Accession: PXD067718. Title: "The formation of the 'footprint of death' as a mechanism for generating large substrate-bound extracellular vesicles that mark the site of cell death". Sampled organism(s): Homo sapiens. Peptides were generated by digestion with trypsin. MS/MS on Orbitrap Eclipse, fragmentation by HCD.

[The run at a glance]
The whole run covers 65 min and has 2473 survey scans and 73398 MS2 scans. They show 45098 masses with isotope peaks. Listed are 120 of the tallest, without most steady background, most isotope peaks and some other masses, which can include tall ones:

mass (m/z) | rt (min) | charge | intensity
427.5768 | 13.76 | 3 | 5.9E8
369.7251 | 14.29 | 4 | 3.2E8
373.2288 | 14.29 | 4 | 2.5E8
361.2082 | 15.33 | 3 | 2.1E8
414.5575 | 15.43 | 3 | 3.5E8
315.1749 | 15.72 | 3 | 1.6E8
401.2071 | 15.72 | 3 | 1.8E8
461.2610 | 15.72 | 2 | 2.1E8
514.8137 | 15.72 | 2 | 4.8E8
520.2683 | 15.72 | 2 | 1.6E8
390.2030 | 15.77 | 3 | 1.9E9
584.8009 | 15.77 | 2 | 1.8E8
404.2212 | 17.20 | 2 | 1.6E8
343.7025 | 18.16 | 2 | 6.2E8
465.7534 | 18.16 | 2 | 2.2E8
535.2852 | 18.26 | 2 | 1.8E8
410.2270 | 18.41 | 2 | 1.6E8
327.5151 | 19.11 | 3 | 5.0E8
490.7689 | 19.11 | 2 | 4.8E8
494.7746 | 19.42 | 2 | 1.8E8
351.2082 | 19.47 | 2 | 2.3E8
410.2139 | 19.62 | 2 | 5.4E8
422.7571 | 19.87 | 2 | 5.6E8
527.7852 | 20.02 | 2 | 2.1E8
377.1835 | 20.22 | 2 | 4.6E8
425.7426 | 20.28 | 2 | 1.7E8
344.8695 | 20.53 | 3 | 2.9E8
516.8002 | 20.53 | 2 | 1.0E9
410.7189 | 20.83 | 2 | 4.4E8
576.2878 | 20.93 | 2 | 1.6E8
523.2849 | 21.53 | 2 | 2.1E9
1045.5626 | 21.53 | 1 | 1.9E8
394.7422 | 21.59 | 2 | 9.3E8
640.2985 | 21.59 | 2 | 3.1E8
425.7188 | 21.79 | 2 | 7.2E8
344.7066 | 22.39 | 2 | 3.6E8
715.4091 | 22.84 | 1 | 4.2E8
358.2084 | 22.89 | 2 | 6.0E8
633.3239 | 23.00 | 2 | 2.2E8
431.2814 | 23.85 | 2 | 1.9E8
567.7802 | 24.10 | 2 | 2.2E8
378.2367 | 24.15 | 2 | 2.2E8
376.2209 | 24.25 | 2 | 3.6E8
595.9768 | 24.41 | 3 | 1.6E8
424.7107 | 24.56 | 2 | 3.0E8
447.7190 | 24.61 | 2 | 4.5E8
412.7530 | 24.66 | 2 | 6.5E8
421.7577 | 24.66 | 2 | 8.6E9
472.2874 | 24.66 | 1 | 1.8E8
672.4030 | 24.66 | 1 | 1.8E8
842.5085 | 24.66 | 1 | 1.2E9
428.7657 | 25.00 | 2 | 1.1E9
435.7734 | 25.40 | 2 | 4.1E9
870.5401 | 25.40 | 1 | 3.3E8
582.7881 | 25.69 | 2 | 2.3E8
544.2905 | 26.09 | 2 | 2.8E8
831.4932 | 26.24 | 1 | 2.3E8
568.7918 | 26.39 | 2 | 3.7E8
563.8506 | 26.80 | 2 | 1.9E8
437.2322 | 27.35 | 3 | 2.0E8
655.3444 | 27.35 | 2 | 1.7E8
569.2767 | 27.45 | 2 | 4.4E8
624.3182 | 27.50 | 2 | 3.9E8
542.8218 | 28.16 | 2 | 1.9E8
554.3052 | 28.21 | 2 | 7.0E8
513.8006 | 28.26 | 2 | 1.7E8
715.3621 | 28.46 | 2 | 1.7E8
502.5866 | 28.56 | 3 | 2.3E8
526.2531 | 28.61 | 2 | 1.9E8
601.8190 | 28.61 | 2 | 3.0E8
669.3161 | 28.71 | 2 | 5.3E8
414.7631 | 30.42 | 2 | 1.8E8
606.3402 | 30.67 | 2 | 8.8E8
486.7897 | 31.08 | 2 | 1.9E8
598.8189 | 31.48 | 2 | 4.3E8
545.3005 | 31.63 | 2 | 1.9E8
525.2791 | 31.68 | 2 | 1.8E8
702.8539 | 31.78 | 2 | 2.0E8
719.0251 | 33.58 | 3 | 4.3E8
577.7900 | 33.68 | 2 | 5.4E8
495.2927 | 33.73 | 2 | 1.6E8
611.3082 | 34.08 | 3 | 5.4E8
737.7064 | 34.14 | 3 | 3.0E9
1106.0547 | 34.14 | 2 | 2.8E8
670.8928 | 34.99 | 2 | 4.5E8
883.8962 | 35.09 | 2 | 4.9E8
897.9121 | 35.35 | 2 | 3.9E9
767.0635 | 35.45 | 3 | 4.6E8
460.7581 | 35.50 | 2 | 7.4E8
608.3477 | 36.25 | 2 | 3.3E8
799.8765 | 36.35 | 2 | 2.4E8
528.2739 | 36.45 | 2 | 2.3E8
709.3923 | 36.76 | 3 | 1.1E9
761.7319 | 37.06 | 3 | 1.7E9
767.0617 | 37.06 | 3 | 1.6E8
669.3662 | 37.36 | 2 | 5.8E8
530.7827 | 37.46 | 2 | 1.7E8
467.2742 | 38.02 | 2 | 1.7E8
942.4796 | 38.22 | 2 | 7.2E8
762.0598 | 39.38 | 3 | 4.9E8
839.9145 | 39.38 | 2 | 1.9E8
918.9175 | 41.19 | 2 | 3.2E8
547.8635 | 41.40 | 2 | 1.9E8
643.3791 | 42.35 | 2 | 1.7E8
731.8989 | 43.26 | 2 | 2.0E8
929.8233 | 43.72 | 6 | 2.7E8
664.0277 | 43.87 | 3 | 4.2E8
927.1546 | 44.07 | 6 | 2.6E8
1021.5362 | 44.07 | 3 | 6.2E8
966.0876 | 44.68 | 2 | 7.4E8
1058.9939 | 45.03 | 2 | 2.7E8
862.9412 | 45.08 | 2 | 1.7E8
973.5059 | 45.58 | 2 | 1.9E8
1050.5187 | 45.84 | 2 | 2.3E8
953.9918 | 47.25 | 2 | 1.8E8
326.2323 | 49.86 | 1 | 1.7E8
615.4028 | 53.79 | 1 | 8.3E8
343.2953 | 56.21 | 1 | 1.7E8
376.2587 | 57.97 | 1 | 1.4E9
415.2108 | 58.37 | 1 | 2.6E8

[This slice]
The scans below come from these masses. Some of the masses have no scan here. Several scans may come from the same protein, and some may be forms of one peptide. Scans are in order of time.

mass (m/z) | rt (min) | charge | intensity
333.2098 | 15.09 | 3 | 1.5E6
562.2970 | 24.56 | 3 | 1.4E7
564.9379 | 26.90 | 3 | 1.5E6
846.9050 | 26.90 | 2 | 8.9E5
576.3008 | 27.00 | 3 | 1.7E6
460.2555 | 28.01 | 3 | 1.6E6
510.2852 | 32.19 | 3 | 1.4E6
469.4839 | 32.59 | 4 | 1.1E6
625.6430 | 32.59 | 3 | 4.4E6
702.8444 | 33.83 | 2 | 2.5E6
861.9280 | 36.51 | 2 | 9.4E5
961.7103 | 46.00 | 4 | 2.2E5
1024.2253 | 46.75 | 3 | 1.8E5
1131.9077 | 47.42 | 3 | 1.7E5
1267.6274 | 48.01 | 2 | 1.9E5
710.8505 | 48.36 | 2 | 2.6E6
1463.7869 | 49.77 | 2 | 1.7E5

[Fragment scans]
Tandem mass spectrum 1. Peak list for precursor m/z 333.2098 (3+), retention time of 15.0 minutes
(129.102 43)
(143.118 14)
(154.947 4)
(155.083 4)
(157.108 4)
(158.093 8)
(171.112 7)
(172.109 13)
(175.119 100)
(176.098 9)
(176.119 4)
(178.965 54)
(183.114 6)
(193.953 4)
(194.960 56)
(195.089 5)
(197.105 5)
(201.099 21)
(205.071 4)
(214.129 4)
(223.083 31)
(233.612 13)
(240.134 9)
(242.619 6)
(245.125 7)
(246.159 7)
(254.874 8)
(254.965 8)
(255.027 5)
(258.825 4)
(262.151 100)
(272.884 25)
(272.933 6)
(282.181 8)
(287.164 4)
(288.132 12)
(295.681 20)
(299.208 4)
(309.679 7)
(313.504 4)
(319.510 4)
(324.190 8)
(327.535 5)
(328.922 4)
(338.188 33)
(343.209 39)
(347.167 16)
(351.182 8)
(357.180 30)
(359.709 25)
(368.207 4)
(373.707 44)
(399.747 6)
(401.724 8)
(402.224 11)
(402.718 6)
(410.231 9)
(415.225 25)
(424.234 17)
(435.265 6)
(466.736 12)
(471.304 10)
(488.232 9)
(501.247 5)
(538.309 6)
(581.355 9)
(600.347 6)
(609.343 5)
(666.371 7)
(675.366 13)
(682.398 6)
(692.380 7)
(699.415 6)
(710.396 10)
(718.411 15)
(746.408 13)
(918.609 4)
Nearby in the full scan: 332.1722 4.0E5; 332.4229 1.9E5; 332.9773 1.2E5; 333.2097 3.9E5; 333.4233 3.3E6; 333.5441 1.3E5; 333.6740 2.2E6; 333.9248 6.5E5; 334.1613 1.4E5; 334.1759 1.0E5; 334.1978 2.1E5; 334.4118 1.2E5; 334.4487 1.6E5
Best candidate: KAVVEKPAR (firm)
Ion assignments: 157.108 y1-H2O | 158.093 y1-NH3 | 172.109 y3^2 | 175.119 y1 | 183.114 b2-NH3 | 246.159 y2 | 282.181 b3-NH3 | 299.208 b3 | 327.535 parent-NH3^3 | 343.209 y3 | 399.747 y7^2 | 435.265 y8^2 | 471.304 y4 | 600.347 y5 | 699.415 y6

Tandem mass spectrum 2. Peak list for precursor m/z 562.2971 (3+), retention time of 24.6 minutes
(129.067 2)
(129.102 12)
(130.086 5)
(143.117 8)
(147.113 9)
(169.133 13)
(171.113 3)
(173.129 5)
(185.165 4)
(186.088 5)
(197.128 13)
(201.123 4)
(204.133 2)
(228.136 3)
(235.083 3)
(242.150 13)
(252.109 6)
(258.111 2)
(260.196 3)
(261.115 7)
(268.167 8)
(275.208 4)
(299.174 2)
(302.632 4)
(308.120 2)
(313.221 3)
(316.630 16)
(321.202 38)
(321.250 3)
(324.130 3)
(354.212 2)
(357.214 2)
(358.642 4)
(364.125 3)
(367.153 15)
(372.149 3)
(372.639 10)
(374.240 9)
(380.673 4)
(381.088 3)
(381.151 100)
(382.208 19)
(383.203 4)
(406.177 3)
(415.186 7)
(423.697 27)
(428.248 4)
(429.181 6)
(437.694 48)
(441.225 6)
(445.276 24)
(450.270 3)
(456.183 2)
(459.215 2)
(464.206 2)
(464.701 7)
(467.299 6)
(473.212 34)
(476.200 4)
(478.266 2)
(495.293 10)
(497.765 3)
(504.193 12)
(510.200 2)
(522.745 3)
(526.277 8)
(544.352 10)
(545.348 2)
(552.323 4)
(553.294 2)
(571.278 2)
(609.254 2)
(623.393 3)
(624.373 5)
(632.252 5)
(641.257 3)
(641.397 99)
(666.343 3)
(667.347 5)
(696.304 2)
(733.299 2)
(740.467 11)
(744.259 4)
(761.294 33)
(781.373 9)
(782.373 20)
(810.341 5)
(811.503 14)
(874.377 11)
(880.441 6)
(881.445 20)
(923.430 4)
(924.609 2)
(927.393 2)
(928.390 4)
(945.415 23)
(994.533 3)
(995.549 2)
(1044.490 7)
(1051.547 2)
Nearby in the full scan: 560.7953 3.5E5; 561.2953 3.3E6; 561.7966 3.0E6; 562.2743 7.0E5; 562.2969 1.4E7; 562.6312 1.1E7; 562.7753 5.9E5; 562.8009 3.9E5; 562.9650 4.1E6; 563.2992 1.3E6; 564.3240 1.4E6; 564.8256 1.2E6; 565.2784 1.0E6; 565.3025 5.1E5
Best candidate: NHDHQEIAVPVANLK (firm)
Ion assignments: 129.102 y1-H2O | 130.086 y1-NH3 | 143.117 int. AV-CO | 147.113 y1 | 169.133 int. VP-CO | 171.113 int. AV | 186.088 int. AN | 197.128 int. VP | 228.136 int. NL | 235.083 b2-NH3 | 252.109 b2 | 258.111 int. QE | 260.196 y2 | 268.167 int. AVP | 308.120 b5-NH3^2 | 316.630 b5^2 | 321.202 y6^2 | 357.214 y3-NH3 | 372.149 b6-H2O^2 | 372.639 b6-NH3^2 | 374.240 y3 | 381.151 b6^2 | 382.208 int. PVAN | 428.248 y4-NH3 | 429.181 b7-NH3^2 | 437.694 b7^2 | 445.276 y4 | 464.206 b8-H2O^2 | 464.701 b8-NH3^2 | 473.212 b8^2 | 476.200 a4 | 495.293 int. PVANL | 504.193 b4 | 522.745 b9^2 | 571.278 b10^2 | 624.373 y6-NH3 | 632.252 b5 | 641.397 y6 | 733.299 a6 | 740.467 y7 | 761.294 b6 | 811.503 y8 | 874.377 b7 | 928.390 b8-NH3 | 945.415 b8 | 1044.490 b9
Probable co-eluting peptide: AGLVDDFEKK/2 at m/z 561.30, with 129.067 b2 | 242.150 b3 | 275.208 y2 | 666.343 y5 | 781.373 y6 | 880.441 y7

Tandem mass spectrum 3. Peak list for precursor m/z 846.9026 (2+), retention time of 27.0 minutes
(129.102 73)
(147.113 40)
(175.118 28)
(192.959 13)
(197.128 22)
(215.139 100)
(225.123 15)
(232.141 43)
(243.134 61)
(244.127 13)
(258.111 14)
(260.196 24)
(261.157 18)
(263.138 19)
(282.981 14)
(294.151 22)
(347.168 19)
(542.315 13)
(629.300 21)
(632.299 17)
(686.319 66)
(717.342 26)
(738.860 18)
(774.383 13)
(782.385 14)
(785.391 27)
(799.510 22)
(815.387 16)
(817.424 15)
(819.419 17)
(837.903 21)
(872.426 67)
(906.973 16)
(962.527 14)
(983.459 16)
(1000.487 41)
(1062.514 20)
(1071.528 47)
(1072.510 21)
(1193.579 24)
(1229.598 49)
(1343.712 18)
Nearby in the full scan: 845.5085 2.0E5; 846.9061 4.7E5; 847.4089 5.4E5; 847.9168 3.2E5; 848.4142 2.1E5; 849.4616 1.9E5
Best candidate: ELQEMDKDDESLIK (good)
Ion assignments: 129.102 y1-H2O | 147.113 y1 | 215.139 a2 | 225.123 b2-H2O | 243.134 b2 | 260.196 y2 | 782.385 y13^2 | 819.419 y7 | 837.903 parent-H2O^2 | 1193.579 y10

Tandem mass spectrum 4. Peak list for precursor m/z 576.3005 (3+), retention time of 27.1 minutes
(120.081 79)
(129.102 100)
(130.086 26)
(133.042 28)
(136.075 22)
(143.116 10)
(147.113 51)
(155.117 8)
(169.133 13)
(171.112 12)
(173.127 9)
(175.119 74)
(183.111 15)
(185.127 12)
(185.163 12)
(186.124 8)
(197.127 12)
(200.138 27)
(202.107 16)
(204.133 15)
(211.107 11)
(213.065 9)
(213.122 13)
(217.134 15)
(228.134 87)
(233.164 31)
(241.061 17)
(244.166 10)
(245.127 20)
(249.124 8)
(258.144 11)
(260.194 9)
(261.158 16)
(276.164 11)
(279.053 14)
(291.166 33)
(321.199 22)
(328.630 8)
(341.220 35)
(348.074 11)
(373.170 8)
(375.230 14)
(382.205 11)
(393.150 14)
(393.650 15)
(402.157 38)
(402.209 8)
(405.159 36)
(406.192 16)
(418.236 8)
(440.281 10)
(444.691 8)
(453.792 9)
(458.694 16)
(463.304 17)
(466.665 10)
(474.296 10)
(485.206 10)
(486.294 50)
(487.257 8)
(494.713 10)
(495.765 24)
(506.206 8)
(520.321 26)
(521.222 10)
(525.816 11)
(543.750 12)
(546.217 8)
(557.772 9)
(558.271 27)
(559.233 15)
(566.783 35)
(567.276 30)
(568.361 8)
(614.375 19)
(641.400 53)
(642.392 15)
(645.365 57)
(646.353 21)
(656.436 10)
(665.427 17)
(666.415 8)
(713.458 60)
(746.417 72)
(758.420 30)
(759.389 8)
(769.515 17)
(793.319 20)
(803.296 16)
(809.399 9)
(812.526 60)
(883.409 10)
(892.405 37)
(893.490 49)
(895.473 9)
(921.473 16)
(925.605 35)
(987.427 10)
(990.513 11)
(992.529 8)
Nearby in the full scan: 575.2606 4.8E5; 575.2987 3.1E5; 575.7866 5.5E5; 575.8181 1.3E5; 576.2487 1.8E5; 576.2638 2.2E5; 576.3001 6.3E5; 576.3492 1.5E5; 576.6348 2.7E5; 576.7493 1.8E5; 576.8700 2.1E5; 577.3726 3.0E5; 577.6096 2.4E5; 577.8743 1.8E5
Best candidate: unassigned

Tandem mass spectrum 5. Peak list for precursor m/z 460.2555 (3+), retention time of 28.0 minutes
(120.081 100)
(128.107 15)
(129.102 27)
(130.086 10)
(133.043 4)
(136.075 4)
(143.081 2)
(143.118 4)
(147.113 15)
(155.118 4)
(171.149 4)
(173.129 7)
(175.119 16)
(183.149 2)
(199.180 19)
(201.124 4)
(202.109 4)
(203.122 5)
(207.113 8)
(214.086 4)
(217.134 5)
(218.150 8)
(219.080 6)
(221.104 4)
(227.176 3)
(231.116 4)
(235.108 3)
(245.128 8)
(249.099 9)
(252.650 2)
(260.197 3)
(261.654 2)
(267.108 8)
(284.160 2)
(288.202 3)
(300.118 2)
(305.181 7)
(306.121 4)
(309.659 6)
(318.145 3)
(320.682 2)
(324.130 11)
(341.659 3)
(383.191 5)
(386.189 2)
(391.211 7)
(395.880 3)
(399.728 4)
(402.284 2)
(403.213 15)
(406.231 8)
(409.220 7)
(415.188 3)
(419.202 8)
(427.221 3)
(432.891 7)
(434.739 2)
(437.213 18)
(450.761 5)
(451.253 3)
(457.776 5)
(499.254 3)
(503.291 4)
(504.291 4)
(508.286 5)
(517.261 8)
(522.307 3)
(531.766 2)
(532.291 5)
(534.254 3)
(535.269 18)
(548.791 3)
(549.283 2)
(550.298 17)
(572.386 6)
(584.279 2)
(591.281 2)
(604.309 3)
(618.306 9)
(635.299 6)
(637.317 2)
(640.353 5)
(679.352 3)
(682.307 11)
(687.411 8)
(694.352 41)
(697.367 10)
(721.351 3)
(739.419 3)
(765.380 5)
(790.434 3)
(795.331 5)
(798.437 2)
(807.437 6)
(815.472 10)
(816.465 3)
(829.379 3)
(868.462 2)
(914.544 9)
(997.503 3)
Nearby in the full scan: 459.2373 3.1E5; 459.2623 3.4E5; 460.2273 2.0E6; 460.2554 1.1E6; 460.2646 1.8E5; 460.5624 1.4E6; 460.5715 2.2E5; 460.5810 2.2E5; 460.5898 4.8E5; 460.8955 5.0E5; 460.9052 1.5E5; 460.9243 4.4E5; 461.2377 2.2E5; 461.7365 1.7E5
Best candidate: TVGPRLDHERAK (good)
Ion assignments: 129.102 y1-H2O | 130.086 y1-NH3 | 147.113 y1 | 173.129 a2 | 201.124 b2 | 218.150 y2 | 320.682 y5^2 | 434.739 y7^2 | 503.291 y4 | 640.353 y5 | 739.419 b7 | 868.462 y7

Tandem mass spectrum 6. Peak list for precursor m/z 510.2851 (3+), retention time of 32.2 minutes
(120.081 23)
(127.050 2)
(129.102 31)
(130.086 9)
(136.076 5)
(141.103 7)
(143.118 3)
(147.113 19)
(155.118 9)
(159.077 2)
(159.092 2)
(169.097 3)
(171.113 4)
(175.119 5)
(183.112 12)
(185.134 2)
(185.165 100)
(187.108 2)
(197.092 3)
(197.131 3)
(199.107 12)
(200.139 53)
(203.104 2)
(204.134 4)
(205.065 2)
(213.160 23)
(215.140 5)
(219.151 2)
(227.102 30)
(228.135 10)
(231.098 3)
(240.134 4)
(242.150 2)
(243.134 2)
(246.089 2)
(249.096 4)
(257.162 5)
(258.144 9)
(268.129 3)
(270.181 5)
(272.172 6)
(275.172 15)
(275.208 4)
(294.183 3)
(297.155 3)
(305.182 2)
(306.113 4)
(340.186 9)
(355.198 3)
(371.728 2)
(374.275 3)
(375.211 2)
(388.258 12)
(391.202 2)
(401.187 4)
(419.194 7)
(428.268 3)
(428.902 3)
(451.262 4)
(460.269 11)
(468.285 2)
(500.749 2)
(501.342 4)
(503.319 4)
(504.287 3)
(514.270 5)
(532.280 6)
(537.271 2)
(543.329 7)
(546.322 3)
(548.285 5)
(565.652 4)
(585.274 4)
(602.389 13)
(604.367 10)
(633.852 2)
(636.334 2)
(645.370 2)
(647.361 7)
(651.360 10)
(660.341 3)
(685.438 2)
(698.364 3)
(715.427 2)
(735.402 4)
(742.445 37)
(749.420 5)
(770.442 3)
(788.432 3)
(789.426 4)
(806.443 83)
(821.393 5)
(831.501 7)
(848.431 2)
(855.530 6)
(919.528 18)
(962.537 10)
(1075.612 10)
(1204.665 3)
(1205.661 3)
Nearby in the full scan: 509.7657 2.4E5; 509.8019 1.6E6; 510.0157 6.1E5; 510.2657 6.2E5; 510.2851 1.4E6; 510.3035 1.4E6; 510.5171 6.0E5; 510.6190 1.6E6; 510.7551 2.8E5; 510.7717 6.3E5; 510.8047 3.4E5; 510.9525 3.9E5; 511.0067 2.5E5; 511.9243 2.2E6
Best candidate: NLPEIMNITEVKK (firm)
Ion assignments: 129.102 y1-H2O | 130.086 y1-NH3 | 147.113 y1 | 200.139 a2 | 228.135 b2 | 275.208 y2 | 374.275 y3 | 503.319 y4 | 504.287 parent-H2O^3 | 604.367 y5 | 651.360 y11^2 | 698.364 b6 | 831.501 y7 | 962.537 y8 | 1075.612 y9 | 1204.665 y10 | 1205.661 y10 13C

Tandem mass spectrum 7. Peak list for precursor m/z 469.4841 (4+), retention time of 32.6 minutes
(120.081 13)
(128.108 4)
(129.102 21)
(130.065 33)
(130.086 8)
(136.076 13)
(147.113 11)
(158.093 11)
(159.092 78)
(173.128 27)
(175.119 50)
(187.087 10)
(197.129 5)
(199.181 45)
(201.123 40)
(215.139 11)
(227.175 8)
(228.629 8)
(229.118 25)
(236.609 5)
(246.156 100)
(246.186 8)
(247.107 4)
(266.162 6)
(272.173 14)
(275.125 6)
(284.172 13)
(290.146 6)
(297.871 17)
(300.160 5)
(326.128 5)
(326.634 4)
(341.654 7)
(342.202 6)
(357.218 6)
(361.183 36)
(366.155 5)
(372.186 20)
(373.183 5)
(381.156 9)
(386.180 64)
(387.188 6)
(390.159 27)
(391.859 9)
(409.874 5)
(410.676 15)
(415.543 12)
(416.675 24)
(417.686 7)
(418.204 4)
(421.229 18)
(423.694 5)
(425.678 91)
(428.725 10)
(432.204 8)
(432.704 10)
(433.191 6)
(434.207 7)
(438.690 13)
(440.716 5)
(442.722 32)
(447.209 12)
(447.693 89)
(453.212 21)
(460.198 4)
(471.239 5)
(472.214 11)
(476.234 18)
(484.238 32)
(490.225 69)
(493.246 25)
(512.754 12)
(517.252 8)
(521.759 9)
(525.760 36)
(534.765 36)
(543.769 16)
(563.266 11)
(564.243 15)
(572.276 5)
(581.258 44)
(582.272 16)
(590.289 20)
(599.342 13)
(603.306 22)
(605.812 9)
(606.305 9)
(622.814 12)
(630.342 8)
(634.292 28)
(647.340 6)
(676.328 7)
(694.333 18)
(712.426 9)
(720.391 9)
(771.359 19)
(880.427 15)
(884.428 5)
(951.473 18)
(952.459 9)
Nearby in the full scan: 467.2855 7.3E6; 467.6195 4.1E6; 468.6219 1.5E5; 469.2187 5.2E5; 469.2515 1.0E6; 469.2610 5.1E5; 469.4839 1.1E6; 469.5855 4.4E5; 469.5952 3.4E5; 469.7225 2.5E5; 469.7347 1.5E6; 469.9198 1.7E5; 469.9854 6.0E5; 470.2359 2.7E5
Best candidate: RDTFNHLTTWLEDAR (firm)
Ion assignments: 120.081 imm. F | 158.093 y1-NH3 | 159.092 imm. W | 175.119 y1 | 236.609 y4-H2O^2 | 246.156 y2 | 361.183 y3 | 373.183 b3 | 386.180 b6^2 | 434.207 b7-NH3^2 | 442.722 b7^2 | 472.214 y4-H2O | 484.238 b8-H2O^2 | 490.225 y4 | 493.246 b8^2 | 534.765 b9-H2O^2 | 543.769 b9^2 | 603.306 y5 | 634.292 b5 | 771.359 b6 | 884.428 b7

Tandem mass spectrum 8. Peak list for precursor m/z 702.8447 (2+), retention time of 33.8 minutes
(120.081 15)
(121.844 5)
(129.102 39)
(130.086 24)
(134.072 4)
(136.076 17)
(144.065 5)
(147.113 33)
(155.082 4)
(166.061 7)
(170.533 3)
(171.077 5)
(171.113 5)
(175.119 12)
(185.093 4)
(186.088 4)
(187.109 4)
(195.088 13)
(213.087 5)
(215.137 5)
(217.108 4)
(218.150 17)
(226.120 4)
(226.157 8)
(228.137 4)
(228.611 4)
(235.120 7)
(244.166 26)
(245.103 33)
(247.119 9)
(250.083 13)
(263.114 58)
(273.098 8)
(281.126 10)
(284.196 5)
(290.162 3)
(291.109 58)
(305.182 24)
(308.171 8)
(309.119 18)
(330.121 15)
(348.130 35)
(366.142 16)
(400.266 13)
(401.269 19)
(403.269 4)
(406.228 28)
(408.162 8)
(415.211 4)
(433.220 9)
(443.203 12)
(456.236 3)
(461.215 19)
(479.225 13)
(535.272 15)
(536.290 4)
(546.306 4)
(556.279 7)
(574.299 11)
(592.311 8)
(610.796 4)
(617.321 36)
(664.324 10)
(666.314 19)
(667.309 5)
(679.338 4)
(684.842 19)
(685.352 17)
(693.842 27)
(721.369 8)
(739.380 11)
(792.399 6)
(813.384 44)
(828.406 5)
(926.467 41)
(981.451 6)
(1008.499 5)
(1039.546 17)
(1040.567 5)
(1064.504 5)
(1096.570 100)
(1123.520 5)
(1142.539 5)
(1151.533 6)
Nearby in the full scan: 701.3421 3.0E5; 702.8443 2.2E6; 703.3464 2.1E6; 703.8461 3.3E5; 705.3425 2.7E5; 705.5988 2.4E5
Best candidate: (+42.01)-EHGLIFMETSAK (good)
Ion assignments: 120.081 imm. F | 129.102 y1-H2O | 130.086 y1-NH3 | 144.065 a1 | 147.113 y1 | 171.113 int. GL | 195.088 int. HG | 218.150 y2 | 281.126 a2 | 284.196 int. GLI | 291.109 b2-H2O | 305.182 y3 | 308.171 int. HGL | 309.119 b2 | 348.130 b3-H2O | 366.142 b3 | 406.228 y4 | 408.162 int. FME | 461.215 b4-H2O | 479.225 b4 | 535.272 y5 | 574.299 b5-H2O | 592.311 b5 | 617.321 y11^2 | 666.314 y6 | 693.842 parent-H2O^2 | 721.369 b6-H2O | 739.380 b6 | 813.384 y7 | 926.467 y8 | 981.451 b8-H2O | 1039.546 y9 | 1096.570 y10

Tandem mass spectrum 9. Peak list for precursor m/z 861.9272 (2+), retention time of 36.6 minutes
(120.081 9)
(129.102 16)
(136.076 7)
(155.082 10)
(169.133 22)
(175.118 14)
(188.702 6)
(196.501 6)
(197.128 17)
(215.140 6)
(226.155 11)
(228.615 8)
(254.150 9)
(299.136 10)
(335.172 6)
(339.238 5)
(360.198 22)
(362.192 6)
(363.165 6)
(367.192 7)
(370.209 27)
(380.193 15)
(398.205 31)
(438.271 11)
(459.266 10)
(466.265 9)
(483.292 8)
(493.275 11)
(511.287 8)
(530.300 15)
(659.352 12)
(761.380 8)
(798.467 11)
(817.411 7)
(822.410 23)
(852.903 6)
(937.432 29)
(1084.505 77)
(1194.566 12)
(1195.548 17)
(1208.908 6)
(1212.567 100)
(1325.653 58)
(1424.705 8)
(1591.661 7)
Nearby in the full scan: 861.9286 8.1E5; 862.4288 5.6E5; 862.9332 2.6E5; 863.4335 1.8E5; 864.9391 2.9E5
Best candidate: SGGPVLQFDYEAVANR (firm)
Ion assignments: 120.081 imm. F | 136.076 imm. Y | 155.082 int. GP | 169.133 int. PV-CO | 175.118 y1 | 197.128 int. PV | 254.150 int. GPV | 299.136 b4 | 360.198 y3 | 370.209 a5 | 380.193 b5-H2O | 398.205 b5 | 438.271 int. PVLQ | 459.266 y4 | 483.292 a6 | 493.275 b6-H2O | 511.287 b6 | 530.300 y5 | 659.352 y6 | 761.380 y13^2 | 822.410 y7 | 937.432 y8 | 1084.505 y9 | 1194.566 y10-H2O | 1195.548 y10-NH3 | 1212.567 y10 | 1325.653 y11 | 1424.705 y12

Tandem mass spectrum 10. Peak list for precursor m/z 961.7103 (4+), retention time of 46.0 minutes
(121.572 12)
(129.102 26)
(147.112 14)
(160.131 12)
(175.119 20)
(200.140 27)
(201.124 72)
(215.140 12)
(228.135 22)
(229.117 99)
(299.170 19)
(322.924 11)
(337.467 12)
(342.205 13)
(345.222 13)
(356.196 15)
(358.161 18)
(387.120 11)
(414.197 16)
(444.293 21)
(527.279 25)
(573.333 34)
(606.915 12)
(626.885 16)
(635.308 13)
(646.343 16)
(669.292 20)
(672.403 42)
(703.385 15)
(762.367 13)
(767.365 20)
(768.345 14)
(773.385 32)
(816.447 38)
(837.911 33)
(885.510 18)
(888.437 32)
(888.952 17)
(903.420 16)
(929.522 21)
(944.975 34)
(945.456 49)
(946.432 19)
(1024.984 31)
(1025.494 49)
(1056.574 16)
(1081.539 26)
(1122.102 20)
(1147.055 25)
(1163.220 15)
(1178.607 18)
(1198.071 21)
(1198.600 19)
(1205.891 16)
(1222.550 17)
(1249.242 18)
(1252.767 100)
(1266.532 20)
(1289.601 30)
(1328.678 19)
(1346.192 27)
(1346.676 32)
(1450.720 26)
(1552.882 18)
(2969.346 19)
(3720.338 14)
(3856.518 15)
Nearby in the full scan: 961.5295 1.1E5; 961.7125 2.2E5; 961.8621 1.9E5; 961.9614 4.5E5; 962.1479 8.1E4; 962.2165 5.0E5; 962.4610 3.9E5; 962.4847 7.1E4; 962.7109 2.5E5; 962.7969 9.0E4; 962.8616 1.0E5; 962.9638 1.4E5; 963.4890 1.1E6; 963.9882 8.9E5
Best candidate: VEEEDDAEHVLALTMLC(+57.02)LTEGAKDEC(+57.02)NVVEVVAR (firm)
Ion assignments: 175.119 y1 | 200.140 int. AK | 201.124 a2 | 215.140 int. LT | 229.117 b2 | 345.222 y3 | 358.161 b3 | 444.293 y4 | 573.333 y5 | 669.292 b12^2 | 672.403 y6 | 767.365 b14-H2O^2 | 773.385 y14^2 | 837.911 y15^2 | 885.510 y8 | 888.437 y16^2 | 944.975 y17^2 | 1024.984 y18^2 | 1025.494 y18^2 13C | 1081.539 y19^2 | 1147.055 y20^2 | 1205.891 y32^3 | 1266.532 b11 | 1289.601 y11 | 1346.192 y24^2

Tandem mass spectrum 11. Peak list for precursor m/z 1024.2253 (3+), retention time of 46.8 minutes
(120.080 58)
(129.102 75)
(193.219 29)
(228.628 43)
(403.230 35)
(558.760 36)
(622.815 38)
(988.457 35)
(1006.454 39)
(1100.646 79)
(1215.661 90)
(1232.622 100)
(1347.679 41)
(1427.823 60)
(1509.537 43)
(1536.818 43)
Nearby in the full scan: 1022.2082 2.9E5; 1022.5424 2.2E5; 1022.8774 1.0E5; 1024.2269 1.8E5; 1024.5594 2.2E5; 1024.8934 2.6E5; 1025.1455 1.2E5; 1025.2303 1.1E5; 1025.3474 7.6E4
Best candidate: KAM(+15.99)EGTIDGSLINPTVIVDPFQILVAANK (tentative)
Ion assignments: 120.080 imm. F | 129.102 y1-H2O | 403.230 y4 | 1006.454 b10 | 1100.646 y10 | 1215.661 y11 | 1232.622 b12 | 1427.823 y13

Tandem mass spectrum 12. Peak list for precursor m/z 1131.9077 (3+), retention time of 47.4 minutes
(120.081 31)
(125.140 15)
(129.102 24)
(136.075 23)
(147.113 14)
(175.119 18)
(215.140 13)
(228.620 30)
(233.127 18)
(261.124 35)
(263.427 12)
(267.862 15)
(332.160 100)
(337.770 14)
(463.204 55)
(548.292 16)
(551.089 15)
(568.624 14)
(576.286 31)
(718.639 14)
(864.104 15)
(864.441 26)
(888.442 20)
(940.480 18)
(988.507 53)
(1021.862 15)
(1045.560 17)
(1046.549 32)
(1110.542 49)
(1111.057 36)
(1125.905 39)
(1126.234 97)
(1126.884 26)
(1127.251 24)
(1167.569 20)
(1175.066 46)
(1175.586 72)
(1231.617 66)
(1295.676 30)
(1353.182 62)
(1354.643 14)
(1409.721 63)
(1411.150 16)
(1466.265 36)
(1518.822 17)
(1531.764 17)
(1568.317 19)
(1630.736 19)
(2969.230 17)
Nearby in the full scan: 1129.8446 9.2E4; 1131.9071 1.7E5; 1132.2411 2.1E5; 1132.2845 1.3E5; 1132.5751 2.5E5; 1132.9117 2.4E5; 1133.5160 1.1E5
Best candidate: (+42.01)-AFAMIIDKLEEDISSSMTNSTAASRPPVTLR (speculative)
Ion assignments: 120.081 imm. F | 175.119 y1 | 215.140 int. TL | 233.127 a2 | 261.124 b2 | 332.160 b3 | 463.204 b4 | 548.292 a5 | 576.286 b5 | 888.442 y17^2 | 988.507 y19^2 | 1045.560 b9 | 1110.542 y21^2 | 1125.905 parent-H2O^3 | 1126.234 parent-NH3^3 | 1175.066 y22^2 | 1231.617 y23^2 | 1295.676 y24^2 | 1353.182 y25^2 | 1409.721 y26^2 | 1466.265 y27^2 | 1531.764 b13

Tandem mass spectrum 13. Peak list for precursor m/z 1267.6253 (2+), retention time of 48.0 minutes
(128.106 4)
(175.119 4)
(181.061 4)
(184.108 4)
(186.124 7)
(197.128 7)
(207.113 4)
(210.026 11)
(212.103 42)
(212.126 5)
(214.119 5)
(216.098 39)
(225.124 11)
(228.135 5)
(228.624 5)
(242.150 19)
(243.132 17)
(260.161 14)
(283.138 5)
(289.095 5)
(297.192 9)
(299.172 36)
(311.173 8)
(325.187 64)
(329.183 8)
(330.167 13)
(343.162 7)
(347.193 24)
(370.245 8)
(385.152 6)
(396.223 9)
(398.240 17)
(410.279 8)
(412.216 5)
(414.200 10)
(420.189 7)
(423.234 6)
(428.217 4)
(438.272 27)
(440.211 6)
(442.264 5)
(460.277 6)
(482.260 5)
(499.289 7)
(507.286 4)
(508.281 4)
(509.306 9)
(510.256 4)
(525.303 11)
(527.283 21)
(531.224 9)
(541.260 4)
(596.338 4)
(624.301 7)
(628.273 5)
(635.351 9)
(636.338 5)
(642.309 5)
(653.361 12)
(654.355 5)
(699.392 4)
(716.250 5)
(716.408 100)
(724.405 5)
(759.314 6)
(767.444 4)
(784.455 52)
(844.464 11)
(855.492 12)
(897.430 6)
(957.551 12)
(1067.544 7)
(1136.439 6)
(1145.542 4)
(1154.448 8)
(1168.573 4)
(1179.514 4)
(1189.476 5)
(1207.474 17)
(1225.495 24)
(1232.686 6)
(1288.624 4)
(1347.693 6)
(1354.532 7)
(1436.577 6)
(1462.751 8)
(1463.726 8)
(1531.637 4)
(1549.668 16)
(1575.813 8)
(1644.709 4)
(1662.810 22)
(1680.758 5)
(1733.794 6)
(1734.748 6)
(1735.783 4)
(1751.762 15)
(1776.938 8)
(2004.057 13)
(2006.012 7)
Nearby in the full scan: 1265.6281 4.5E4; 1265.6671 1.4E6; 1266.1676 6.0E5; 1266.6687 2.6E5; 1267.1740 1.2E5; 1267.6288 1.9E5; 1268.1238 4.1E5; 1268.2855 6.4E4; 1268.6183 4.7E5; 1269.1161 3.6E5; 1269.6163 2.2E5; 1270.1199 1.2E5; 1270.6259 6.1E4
Best candidate: (+42.01)-LSC(+57.02)QPMLSLDDFQLQPPVTFR (good)
Ion assignments: 128.106 a1 | 175.119 y1 | 225.124 b2-H2O | 243.132 b2 | 385.152 b3-H2O | 423.234 y3 | 531.224 b4 | 628.273 b5 | 699.392 y6-NH3 | 716.408 y6 | 759.314 b6 | 844.464 y7 | 957.551 y8 | 1232.686 y10 | 1347.693 y11 | 1462.751 y12 | 1575.813 y13

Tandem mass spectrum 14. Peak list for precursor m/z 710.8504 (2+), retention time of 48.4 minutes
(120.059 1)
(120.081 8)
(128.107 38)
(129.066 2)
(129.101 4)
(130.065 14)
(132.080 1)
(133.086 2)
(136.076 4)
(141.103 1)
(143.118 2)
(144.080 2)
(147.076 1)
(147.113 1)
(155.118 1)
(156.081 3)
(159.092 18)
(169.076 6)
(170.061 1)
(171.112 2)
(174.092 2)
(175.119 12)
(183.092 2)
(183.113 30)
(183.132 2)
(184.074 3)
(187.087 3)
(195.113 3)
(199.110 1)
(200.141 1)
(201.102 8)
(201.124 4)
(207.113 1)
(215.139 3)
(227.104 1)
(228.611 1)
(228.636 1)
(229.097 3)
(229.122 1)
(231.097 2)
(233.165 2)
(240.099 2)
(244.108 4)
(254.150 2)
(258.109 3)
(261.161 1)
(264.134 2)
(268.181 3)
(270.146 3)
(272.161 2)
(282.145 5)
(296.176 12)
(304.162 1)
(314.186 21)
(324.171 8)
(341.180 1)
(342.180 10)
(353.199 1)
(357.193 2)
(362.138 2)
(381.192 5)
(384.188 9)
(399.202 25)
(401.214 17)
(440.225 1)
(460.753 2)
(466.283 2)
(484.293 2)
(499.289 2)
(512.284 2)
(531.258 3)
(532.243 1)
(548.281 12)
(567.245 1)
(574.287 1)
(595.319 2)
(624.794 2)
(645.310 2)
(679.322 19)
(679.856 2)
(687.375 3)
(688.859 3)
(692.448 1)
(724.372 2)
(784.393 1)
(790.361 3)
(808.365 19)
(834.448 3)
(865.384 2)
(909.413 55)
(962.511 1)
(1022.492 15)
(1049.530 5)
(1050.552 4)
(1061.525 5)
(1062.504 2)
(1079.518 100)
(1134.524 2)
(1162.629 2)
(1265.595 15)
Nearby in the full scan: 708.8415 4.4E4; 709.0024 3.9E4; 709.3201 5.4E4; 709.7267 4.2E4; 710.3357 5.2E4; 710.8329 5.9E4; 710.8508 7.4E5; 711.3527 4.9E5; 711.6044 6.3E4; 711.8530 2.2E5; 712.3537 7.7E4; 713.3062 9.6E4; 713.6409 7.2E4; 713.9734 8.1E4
Best candidate: (+42.01)-LWGLTEMFPER (good)
Ion assignments: 120.081 imm. F | 128.107 a1 | 143.118 int. GL-CO | 159.092 imm. W | 171.112 int. GL | 175.119 y1 | 215.139 int. LT | 227.104 int. PE | 231.097 int. TE | 244.108 int. WG | 254.150 int. GLT-H2O | 272.161 int. GLT | 304.162 y2 | 314.186 a2 | 324.171 b2-H2O | 342.180 b2 | 357.193 int. WGL | 362.138 int. TEM | 381.192 b3-H2O | 384.188 y3-NH3 | 399.202 b3 | 401.214 y3 | 484.293 a4 | 512.284 b4 | 531.258 y4-NH3 | 548.281 y4 | 595.319 b5-H2O | 624.794 y10-NH3^2 | 679.322 y5 | 724.372 b6-H2O | 790.361 y6-H2O | 808.365 y6 | 909.413 y7 | 1022.492 y8 | 1079.518 y9 | 1265.595 y10

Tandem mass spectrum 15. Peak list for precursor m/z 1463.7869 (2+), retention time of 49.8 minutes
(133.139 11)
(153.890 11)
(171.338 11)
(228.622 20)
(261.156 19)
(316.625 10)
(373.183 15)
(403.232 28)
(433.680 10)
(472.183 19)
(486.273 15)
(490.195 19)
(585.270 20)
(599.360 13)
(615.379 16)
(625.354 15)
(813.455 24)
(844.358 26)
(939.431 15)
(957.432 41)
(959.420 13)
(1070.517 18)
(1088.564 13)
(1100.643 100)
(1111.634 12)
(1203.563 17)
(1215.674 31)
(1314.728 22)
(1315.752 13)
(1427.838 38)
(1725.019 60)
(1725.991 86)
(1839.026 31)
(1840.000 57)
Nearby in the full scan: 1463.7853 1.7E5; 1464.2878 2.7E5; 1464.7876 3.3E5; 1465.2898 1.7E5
Best candidate: AMEGTIDGSLINPTVIVDPFQILVAANK (good)
Ion assignments: 261.156 y2 | 403.232 y4 | 472.183 b5-H2O | 486.273 int. PFQI | 490.195 b5 | 585.270 b6-H2O | 615.379 y6 | 625.354 int. PTVIVD | 844.358 b9-H2O | 957.432 b10-H2O | 1070.517 b11-H2O | 1100.643 y10 | 1215.674 y11 | 1314.728 y12 | 1427.838 y13 | 1725.019 y16 | 1839.026 y17

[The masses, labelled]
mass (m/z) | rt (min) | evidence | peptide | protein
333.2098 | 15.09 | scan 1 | KAVVEKPAR | DHX16
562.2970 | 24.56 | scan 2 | NHDHQEIAVPVANLK | NPM3
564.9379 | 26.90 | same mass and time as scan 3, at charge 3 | ELQEMDKDDESLIK | ARHGDIB
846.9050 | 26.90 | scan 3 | ELQEMDKDDESLIK | ARHGDIB
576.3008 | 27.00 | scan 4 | unknown | -
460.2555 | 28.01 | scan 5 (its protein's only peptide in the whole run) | TVGPRLDHERAK | EIF4G2 (rests on one peptide)
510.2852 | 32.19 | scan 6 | NLPEIMNITEVKK | TPRKB
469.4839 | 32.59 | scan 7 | RDTFNHLTTWLEDAR | RAB2A
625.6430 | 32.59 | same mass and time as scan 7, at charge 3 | RDTFNHLTTWLEDAR | RAB2A
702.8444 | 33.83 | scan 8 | (+42.01)-EHGLIFMETSAK | RAB2A (or a close relative)
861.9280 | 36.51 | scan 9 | SGGPVLQFDYEAVANR | RRP1
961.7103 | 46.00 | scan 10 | VEEEDDAEHVLALTMLC(+57.02)LTEGAKDEC(+57.02)NVVEVVAR | NPM3
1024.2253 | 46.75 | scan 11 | KAM(+15.99)EGTIDGSLINPTVIVDPFQILVAANK (uncertain) | TPRKB, if the peptide is right
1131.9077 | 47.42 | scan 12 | (+42.01)-AFAMIIDKLEEDISSSMTNSTAASRPPVTLR (only a guess) | PCBP2, if the peptide is right
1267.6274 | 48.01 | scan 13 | (+42.01)-LSC(+57.02)QPMLSLDDFQLQPPVTFR | NPM3
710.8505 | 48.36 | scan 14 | (+42.01)-LWGLTEMFPER | TOMM22
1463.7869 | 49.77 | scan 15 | AMEGTIDGSLINPTVIVDPFQILVAANK | TPRKB

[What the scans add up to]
- Scans 2, 10 and 13: 3 peptides of Nucleoplasmin-3 (NPM3, O75607). These scans cover residues 54-123 of its 178 residues.
- Scans 6 and 15: 2 peptides of EKC/KEOPS complex subunit TPRKB (TPRKB, Q9Y3C4). These scans cover residues 33-60 and 135-147 of its 175 residues. Scan 11 may belong here too.
- Scans 7 and 8: 2 peptides of Ras-related protein Rab-2A (RAB2A, P61019). These scans cover residues 91-105 and 140-151 of its 212 residues. 1 of the peptides could also come from a close relative.